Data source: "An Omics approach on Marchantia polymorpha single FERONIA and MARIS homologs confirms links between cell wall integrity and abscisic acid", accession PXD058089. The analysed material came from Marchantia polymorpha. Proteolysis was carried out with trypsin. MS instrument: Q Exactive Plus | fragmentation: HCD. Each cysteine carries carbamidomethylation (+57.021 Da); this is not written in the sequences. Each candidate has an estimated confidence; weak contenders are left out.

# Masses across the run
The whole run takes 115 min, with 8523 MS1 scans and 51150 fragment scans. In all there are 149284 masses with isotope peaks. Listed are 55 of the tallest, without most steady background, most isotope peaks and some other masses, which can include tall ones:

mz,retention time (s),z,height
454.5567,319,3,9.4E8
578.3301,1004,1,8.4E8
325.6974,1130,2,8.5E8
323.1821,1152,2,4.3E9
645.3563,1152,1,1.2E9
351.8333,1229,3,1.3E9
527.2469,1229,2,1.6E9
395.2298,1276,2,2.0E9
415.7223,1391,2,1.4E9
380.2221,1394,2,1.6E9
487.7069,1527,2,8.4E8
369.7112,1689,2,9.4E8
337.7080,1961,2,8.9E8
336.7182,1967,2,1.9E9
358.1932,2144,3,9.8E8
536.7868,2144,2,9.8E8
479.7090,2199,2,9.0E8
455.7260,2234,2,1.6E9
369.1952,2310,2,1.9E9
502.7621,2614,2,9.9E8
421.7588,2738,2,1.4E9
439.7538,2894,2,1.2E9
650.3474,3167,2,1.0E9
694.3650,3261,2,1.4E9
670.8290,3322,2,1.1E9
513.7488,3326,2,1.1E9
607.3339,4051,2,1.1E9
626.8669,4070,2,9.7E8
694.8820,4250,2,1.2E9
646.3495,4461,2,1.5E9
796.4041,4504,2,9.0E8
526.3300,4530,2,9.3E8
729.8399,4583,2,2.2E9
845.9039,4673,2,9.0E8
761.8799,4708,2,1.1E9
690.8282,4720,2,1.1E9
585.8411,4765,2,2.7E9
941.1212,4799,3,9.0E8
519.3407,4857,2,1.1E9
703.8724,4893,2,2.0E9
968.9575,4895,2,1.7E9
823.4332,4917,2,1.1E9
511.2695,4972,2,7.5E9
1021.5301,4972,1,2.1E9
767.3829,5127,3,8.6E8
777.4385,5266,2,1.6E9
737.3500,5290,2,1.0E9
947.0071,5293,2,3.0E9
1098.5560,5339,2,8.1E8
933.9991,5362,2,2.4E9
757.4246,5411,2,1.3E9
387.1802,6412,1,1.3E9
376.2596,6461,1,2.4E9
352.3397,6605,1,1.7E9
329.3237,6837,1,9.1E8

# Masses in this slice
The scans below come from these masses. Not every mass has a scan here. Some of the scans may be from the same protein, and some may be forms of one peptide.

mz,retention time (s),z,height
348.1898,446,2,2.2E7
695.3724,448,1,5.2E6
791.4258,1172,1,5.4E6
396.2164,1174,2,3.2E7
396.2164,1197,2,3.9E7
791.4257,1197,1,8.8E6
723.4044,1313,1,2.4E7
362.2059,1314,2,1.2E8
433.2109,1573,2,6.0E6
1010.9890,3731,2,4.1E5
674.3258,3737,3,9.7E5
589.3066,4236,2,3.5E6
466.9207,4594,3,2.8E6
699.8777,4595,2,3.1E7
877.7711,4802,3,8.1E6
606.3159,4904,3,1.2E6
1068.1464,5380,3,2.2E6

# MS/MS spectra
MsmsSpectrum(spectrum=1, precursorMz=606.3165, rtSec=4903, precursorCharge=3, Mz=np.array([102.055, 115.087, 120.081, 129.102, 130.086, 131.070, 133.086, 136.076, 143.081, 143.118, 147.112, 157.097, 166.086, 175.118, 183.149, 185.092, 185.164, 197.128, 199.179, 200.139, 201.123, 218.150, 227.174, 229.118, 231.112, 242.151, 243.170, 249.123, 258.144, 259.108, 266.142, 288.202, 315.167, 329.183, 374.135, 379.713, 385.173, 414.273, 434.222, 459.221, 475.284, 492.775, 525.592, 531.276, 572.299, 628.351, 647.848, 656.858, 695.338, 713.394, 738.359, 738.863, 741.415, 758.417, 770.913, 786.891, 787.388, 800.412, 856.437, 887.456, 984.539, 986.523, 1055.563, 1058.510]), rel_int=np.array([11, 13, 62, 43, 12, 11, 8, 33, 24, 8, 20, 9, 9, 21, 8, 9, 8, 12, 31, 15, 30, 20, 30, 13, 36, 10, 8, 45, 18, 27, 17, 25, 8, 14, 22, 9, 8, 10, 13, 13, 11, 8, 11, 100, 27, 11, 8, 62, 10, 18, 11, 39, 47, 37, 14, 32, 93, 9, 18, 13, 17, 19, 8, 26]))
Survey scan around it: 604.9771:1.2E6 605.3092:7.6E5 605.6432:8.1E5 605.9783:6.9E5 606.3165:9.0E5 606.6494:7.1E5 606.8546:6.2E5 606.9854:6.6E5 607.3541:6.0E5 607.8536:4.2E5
Proposed sequence: EFDIGSLAKDPLPSEAK (confident, 99%)
Peak labels: 147.11 [y1]; 218.15 [y2]; 434.22 [y4]; 531.28 [y5]; 266.14 [y5^2]; 741.42 [y7]; 856.44 [y8]; 984.54 [y9]; 492.78 [y9^2]; 1055.56 [y10]; 628.35 [y12^2]; 656.86 [y13^2]; 713.39 [y14^2]; 770.91 [y15^2]; 800.41 [b15^2]; 129.10 [y1-H2O]; 130.09 [y1-NH3]; 200.14 [y2-H2O]; 201.12 [y2-NH3]; 329.18 [y3-H2O]; 647.85 [y13-H2O^2]; 259.11 [b2-H2O]; 374.14 [b3-H2O]; 1058.51 [b10-H2O]; 102.06 [a1]; 249.12 [a2]; 157.10 [internal PS-CO]; 185.09 [internal PS]; 229.12 [internal DI]; 258.14 [internal IGS]; 315.17 [internal AKD]; 385.17 [internal PSEA]; 120.08 [Imm-F]

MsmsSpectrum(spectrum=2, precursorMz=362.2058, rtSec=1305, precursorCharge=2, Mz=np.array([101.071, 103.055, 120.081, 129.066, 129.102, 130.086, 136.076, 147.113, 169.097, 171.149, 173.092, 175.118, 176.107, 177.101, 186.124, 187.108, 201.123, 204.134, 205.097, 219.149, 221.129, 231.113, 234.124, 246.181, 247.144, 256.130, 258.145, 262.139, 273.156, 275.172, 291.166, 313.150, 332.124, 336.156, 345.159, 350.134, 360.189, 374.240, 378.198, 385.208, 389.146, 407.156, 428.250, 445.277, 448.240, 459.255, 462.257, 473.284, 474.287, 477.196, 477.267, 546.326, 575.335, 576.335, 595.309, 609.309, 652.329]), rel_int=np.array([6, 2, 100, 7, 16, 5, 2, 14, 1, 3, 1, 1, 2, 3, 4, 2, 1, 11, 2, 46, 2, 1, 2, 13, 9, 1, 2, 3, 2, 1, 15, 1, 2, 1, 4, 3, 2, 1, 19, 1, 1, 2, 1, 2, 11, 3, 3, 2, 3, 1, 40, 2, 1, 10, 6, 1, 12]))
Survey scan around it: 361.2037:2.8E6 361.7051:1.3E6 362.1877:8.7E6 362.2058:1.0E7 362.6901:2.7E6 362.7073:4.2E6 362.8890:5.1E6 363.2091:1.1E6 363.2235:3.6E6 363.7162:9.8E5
Proposed sequence: FVVSSGK (confident, 99%)
Peak labels: 147.11 [y1]; 204.13 [y2]; 291.17 [y3]; 378.20 [y4]; 477.27 [y5]; 576.34 [y6]; 247.14 [b2]; 129.10 [y1-H2O]; 130.09 [y1-NH3]; 186.12 [y2-H2O]; 187.11 [y2-NH3]; 273.16 [y3-H2O]; 360.19 [y4-H2O]; 459.26 [y5-H2O]; 219.15 [a2]; 120.08 [Imm-F]

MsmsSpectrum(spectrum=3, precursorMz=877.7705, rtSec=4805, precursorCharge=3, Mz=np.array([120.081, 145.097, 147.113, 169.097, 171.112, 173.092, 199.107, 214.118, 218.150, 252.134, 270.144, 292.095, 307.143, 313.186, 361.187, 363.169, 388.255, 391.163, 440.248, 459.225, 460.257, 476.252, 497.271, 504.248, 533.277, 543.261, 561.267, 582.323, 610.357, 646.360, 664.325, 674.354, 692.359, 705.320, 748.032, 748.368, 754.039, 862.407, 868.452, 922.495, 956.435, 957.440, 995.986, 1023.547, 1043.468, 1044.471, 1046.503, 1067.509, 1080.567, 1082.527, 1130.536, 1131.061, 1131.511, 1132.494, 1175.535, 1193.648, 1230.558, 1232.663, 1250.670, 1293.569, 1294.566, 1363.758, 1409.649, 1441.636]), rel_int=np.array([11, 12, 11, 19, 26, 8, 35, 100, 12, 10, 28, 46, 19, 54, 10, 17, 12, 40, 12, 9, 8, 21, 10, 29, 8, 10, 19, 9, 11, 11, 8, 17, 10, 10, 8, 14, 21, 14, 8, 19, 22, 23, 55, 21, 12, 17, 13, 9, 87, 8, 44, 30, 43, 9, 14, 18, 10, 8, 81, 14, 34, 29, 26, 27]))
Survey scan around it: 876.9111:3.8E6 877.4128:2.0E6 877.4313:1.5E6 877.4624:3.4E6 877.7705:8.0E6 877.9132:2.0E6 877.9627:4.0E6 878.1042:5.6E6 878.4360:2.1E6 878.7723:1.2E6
Proposed sequence: TAPTPATPAVGSAVPHPDEDIWICK as its M+1 isotope (fairly confident, 90%)
Peak labels: 147.11 [y1]; 307.14 [y2]; 1175.54 [y9]; 1409.65 [y11]; 862.41 [y15^2]; 995.99 [y18^2]; 1046.50 [y19^2]; 173.09 [b2]; 270.14 [b3]; 252.13 [b3-H2O]; 145.10 [a2]

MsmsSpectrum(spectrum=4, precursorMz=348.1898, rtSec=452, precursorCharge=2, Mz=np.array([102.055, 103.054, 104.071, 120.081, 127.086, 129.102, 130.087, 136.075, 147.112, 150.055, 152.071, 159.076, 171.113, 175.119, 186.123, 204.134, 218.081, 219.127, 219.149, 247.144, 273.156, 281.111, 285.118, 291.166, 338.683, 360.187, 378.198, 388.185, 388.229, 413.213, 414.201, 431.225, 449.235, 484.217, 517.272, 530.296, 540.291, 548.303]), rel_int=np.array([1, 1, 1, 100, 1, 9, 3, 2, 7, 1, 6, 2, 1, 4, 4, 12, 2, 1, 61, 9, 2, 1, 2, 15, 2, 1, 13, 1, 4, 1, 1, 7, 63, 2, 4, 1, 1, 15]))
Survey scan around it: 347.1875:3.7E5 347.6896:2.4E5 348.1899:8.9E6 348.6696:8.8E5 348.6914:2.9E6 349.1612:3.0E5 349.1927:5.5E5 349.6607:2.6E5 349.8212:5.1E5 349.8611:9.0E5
Proposed sequence: FVASSGK (confident, 99%)
Peak labels: 147.11 [y1]; 204.13 [y2]; 291.17 [y3]; 378.20 [y4]; 449.24 [y5]; 548.30 [y6]; 247.14 [b2]; 129.10 [y1-H2O]; 130.09 [y1-NH3]; 186.12 [y2-H2O]; 273.16 [y3-H2O]; 360.19 [y4-H2O]; 431.23 [y5-H2O]; 530.30 [y6-H2O]; 219.15 [a2]; 159.08 [internal AS]; 171.11 [internal VA]; 120.08 [Imm-F]

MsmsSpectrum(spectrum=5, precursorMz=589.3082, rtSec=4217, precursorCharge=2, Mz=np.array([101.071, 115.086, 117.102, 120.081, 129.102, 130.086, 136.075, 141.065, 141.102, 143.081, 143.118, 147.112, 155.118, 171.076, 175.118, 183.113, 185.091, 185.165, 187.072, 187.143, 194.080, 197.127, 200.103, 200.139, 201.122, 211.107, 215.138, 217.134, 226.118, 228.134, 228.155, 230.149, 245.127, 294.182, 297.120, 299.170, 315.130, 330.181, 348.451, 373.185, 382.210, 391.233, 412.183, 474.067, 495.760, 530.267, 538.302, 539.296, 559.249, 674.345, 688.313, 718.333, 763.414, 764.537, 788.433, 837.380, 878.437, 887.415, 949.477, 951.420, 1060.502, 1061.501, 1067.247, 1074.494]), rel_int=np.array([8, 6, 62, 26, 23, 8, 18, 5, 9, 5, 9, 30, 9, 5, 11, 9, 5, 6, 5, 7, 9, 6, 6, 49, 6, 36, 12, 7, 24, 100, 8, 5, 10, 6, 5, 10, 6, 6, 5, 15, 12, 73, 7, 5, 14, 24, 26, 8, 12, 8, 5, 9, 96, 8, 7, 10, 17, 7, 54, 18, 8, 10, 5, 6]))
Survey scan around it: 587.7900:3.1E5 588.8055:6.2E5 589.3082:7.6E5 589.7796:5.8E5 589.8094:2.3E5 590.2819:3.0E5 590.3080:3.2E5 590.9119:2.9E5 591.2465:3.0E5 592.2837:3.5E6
Proposed sequence: VQADPQFPFK as its M+1 isotope (confident, 99%)
Peak labels: 147.11 [y1]; 294.18 [y2]; 391.23 [y3]; 538.30 [y4]; 763.41 [y6]; 382.21 [y6^2]; 878.44 [y7]; 949.48 [y8]; 228.13 [b2]; 299.17 [b3]; 129.10 [y1-H2O]; 130.09 [y1-NH3]; 1060.50 [y9-NH3]; 530.27 [y9-H2O^2]; 211.11 [b2-NH3]; 200.14 [a2]; 187.07 [internal AD]; 200.10 [internal QA]; 217.13 [internal FP-CO]; 226.12 [internal PQ]; 245.13 [internal FP]; 315.13 [internal QAD]; 373.19 [internal PQF]; 412.18 [internal QADP]; 101.07 [Imm-Q]; 120.08 [Imm-F]; 1061.50 [y9-NH3 iso1]

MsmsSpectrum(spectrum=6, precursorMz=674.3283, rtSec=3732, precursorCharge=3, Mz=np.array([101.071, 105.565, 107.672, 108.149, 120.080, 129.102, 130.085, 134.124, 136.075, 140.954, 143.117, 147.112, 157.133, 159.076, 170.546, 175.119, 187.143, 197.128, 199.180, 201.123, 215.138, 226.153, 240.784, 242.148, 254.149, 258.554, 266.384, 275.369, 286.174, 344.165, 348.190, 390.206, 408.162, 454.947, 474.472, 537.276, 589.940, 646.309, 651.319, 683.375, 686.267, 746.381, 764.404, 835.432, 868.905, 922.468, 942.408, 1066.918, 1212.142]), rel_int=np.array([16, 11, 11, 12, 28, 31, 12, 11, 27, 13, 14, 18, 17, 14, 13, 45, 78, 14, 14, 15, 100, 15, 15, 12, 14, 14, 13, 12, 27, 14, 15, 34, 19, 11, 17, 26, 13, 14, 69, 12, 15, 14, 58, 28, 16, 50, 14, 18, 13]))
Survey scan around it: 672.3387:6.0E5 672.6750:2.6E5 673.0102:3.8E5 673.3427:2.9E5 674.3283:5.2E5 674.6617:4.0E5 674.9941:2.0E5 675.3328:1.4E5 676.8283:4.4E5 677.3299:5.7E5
Proposed sequence: TLAPSSQGNDQSALNFSQR (confident, 99%)
Peak labels: 175.12 [y1]; 390.21 [y3]; 537.28 [y4]; 651.32 [y5]; 764.40 [y6]; 835.43 [y7]; 922.47 [y8]; 215.14 [b2]; 286.17 [b3]; 746.38 [y6-H2O]; 197.13 [b2-H2O]; 187.14 [a2]; 159.08 [internal SA]; 101.07 [Imm-Q]; 120.08 [Imm-F]

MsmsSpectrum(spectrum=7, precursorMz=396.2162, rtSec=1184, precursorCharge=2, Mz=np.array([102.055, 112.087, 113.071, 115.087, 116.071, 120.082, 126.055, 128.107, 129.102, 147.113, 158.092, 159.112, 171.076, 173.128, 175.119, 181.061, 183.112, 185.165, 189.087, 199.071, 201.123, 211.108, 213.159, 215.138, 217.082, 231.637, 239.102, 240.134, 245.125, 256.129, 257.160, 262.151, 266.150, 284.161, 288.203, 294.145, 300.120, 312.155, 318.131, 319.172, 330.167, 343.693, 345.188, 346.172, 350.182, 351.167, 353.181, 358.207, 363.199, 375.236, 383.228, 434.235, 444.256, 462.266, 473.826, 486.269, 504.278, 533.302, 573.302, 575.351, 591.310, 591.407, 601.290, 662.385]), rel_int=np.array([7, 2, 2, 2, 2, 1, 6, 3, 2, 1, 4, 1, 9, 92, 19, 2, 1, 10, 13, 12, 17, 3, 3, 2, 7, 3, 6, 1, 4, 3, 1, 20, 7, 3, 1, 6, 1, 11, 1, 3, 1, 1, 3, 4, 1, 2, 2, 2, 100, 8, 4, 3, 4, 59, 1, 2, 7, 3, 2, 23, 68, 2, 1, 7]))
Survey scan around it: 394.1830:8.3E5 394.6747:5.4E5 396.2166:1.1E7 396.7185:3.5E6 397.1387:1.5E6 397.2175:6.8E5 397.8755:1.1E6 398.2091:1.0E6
Proposed sequence: ESLVTSR (confident, 99%)
Peak labels: 175.12 [y1]; 262.15 [y2]; 363.20 [y3]; 462.27 [y4]; 231.64 [y4^2]; 575.35 [y5]; 662.39 [y6]; 217.08 [b2]; 330.17 [b3]; 158.09 [y1-NH3]; 245.13 [y2-NH3]; 345.19 [y3-H2O]; 346.17 [y3-NH3]; 444.26 [y4-H2O]; 199.07 [b2-H2O]; 312.16 [b3-H2O]; 102.06 [a1]; 189.09 [a2]; 173.13 [internal SL-CO]; 183.11 [internal SL-H2O]; 185.17 [internal LV-CO]; 201.12 [internal SL]; 213.16 [internal LV]; 112.09 [Imm-R-NH3]

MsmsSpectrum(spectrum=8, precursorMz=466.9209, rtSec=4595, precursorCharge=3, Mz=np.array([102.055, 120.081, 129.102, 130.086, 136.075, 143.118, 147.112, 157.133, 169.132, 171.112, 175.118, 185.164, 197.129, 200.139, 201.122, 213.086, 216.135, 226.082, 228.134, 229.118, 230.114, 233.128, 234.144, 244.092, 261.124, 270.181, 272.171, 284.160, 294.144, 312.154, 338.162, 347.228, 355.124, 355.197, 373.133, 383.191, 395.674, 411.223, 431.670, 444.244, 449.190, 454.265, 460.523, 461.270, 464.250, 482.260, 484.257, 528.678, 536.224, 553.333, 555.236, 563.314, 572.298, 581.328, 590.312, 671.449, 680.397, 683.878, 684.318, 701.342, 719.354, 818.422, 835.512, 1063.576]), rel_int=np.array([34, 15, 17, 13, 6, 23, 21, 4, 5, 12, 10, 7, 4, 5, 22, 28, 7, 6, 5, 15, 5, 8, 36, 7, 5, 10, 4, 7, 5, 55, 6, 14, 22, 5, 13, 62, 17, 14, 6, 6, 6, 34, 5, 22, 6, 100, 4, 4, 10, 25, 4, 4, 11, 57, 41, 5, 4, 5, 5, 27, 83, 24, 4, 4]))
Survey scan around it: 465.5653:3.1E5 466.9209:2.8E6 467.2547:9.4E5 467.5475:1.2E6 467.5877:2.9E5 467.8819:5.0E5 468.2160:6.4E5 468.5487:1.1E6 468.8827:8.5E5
Proposed sequence: VPDVAVVEENLSK (confident, 99%)
Peak labels: 147.11 [y1]; 234.14 [y2]; 347.23 [y3]; 461.27 [y4]; 590.31 [y5]; 719.35 [y6]; 818.42 [y7]; 197.13 [b2]; 312.15 [b3]; 411.22 [b4]; 482.26 [b5]; 581.33 [b6]; 680.40 [b7]; 129.10 [y1-H2O]; 130.09 [y1-NH3]; 216.14 [y2-H2O]; 444.24 [y4-NH3]; 572.30 [y5-H2O]; 701.34 [y6-H2O]; 294.14 [b3-H2O]; 464.25 [b5-H2O]; 563.31 [b6-H2O]; 169.13 [a2]; 284.16 [a3]; 454.27 [a5]; 553.33 [a6]; 143.12 [internal VA-CO]; 171.11 [internal VA]; 200.14 [internal NL-CO]; 201.12 [internal LS]; 213.09 [internal PD]; 226.08 [internal EN-H2O]; 228.13 [internal NL]; 229.12 [internal VE]; 244.09 [internal EN]; 270.18 [internal VAV]; 355.12 [internal EEN-H2O]; 373.13 [internal EEN]; 383.19 [internal PDVA]; 102.06 [Imm-E]

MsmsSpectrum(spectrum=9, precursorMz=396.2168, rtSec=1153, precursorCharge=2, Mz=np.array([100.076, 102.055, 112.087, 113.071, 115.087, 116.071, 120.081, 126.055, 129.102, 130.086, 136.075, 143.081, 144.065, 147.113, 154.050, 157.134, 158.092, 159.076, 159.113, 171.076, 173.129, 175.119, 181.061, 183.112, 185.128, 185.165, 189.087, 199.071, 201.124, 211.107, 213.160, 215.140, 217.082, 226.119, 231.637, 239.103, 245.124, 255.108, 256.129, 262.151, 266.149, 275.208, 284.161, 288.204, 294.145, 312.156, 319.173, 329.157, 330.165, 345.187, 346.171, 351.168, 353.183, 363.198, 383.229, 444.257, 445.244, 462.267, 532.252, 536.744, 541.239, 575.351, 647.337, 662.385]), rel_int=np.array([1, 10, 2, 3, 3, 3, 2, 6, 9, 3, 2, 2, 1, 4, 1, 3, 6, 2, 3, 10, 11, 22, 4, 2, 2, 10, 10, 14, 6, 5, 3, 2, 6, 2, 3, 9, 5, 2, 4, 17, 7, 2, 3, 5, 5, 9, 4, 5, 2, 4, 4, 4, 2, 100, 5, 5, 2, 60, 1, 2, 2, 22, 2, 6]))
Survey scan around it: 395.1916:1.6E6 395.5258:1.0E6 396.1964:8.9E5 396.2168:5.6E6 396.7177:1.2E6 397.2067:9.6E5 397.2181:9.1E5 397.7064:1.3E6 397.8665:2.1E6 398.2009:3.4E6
The same precursor as scan 7. Recurring here: scan 7's b3, y1, y2, y3, y4, y4^2, y5 and y6.
Proposed sequence: ESLVTSR (confident, 99%)
Peak labels: 175.12 [y1]; 262.15 [y2]; 363.20 [y3]; 462.27 [y4]; 231.64 [y4^2]; 575.35 [y5]; 662.39 [y6]; 217.08 [b2]; 330.17 [b3]; 158.09 [y1-NH3]; 245.12 [y2-NH3]; 345.19 [y3-H2O]; 346.17 [y3-NH3]; 444.26 [y4-H2O]; 445.24 [y4-NH3]; 199.07 [b2-H2O]; 312.16 [b3-H2O]; 102.06 [a1]; 189.09 [a2]; 173.13 [internal SL-CO]; 183.11 [internal SL-H2O]; 185.17 [internal LV-CO]; 201.12 [internal SL]; 213.16 [internal LV]; 112.09 [Imm-R-NH3]

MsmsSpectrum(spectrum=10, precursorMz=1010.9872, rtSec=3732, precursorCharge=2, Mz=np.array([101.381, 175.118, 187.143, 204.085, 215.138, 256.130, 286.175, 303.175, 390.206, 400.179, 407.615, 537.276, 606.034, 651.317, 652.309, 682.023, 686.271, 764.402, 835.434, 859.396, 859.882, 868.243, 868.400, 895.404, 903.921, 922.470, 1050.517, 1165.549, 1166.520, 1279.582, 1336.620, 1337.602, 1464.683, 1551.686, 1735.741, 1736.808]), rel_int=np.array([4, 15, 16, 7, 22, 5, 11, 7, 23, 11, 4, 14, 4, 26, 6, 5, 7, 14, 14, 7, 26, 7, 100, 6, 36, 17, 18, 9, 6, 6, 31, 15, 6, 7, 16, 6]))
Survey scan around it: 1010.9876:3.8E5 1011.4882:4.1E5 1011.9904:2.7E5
The same neutral mass as scan 6, in a different charge state and at about the same time. Recurring here: that scan's b3, y1, y3, y4, y5, y6, y7 and y8.
Proposed sequence: TLAPSSQGNDQSALNFSQR (confident, 99%)
Peak labels: 175.12 [y1]; 303.18 [y2]; 390.21 [y3]; 537.28 [y4]; 651.32 [y5]; 764.40 [y6]; 835.43 [y7]; 922.47 [y8]; 1050.52 [y9]; 1165.55 [y10]; 1279.58 [y11]; 1336.62 [y12]; 1464.68 [y13]; 1551.69 [y14]; 868.40 [y16^2]; 903.92 [y17^2]; 215.14 [b2]; 286.18 [b3]; 859.40 [y16-H2O^2]; 859.88 [y16-NH3^2]; 895.40 [y17-NH3^2]; 187.14 [a2]; 256.13 [internal APS]; 400.18 [internal PSSQ]

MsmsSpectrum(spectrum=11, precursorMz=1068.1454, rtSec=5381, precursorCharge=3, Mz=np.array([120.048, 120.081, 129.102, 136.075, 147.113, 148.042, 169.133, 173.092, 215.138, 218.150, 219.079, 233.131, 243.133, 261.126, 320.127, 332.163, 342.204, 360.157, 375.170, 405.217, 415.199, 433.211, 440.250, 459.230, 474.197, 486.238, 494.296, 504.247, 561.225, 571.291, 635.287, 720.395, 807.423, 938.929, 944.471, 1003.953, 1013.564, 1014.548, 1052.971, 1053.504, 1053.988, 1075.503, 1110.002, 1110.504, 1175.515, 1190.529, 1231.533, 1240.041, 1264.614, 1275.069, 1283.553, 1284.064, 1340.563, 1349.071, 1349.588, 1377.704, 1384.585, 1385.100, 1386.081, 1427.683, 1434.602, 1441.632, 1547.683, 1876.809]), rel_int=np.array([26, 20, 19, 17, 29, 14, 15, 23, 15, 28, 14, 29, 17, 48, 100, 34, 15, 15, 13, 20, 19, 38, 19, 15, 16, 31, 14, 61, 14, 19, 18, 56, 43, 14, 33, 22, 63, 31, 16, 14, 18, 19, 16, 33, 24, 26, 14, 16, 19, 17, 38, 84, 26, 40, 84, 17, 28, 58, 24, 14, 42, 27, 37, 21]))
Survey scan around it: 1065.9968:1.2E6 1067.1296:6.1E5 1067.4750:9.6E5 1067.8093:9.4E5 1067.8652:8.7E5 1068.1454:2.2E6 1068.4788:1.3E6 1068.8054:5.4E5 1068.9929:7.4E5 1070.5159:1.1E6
Proposed sequence: TAM(ox)LAMSEMNVESEIIEDDMHSPEYLAK as its M+2 isotope (confident, 99%)
Peak labels: 147.11 [y1]; 218.15 [y2]; 494.30 [y4]; 720.40 [y6]; 807.42 [y7]; 944.47 [y8]; 1075.50 [y9]; 1190.53 [y10]; 1434.60 [y12]; 1547.68 [y13]; 1876.81 [y16]; 938.93 [y16^2]; 1052.97 [y18^2]; 1110.00 [y19^2]; 1175.52 [y20^2]; 1240.04 [y21^2]; 1283.55 [y22^2]; 1349.07 [y23^2]; 1384.59 [y24^2]; 173.09 [b2]; 320.13 [b3]; 433.21 [b4]; 504.25 [b5]; 635.29 [b6]; 129.10 [y1-H2O]; 1231.53 [y21-NH3^2]; 1275.07 [y22-NH3^2]; 1340.56 [y23-NH3^2]; 415.20 [b4-H2O]; 440.25 [b5-CH4SO]; 486.24 [b5-H2O]; 215.14 [internal EI-CO]; 219.08 [internal AM(ox)]; 233.13 [internal M(ox)L-CO]; 243.13 [internal EI]; 261.13 [internal M(ox)L]; 332.16 [internal AM(ox)L]; 474.20 [internal EMNV]; 136.08 [Imm-Y]; 1110.50 [y19^2 iso1]; 1284.06 [y22^2 iso1]

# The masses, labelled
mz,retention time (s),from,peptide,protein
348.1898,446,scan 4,FVASSGK,a variant or close relative of glutathione transferase (A0A176W4T0)
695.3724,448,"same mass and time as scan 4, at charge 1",FVASSGK,a variant or close relative of glutathione transferase (A0A176W4T0)
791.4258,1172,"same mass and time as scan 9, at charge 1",ESLVTSR,glutathione transferase (A0A176W4T0)
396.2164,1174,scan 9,ESLVTSR,glutathione transferase (A0A176W4T0)
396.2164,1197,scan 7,ESLVTSR,glutathione transferase (A0A176W4T0)
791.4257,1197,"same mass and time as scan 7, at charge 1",ESLVTSR,glutathione transferase (A0A176W4T0)
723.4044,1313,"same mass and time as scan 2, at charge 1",FVVSSGK,glutathione transferase (A0A176W4T0)
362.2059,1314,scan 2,FVVSSGK,glutathione transferase (A0A176W4T0)
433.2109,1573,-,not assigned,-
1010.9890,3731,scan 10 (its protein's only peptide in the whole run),TLAPSSQGNDQSALNFSQR,CCT domain-containing protein (A0A176W0G3) (rests on one peptide)
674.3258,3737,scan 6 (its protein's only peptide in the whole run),TLAPSSQGNDQSALNFSQR,CCT domain-containing protein (A0A176W0G3) (rests on one peptide)
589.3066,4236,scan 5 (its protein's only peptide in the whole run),VQADPQFPFK as its M+1 isotope,Uncharacterized protein (A0A176VEL4) (rests on one peptide)
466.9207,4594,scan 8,VPDVAVVEENLSK,glutathione transferase (A0A176W4T0)
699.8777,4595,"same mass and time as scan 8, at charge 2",VPDVAVVEENLSK,glutathione transferase (A0A176W4T0)
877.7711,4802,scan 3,TAPTPATPAVGSAVPHPDEDIWICK as its M+1 isotope,C2H2-type domain-containing protein (A0A176WS62)
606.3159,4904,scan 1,EFDIGSLAKDPLPSEAK,C2H2-type domain-containing protein (A0A176WS62)
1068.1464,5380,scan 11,TAM(ox)LAMSEMNVESEIIEDDMHSPEYLAK as its M+2 isotope,a variant or close relative of glutathione transferase (A0A176W4T0)

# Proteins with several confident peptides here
- Scans 1 and 3: 2 peptides of C2H2-type domain-containing protein (AXG93_93s1050, A0A176WS62). These scans cover residues 251-275 and 341-357 of its 1338 residues.
- Scans 2, 4, 7, 8, 9 and 11: 5 peptides of glutathione transferase (AXG93_2646s1110, A0A176W4T0) or of its close relatives.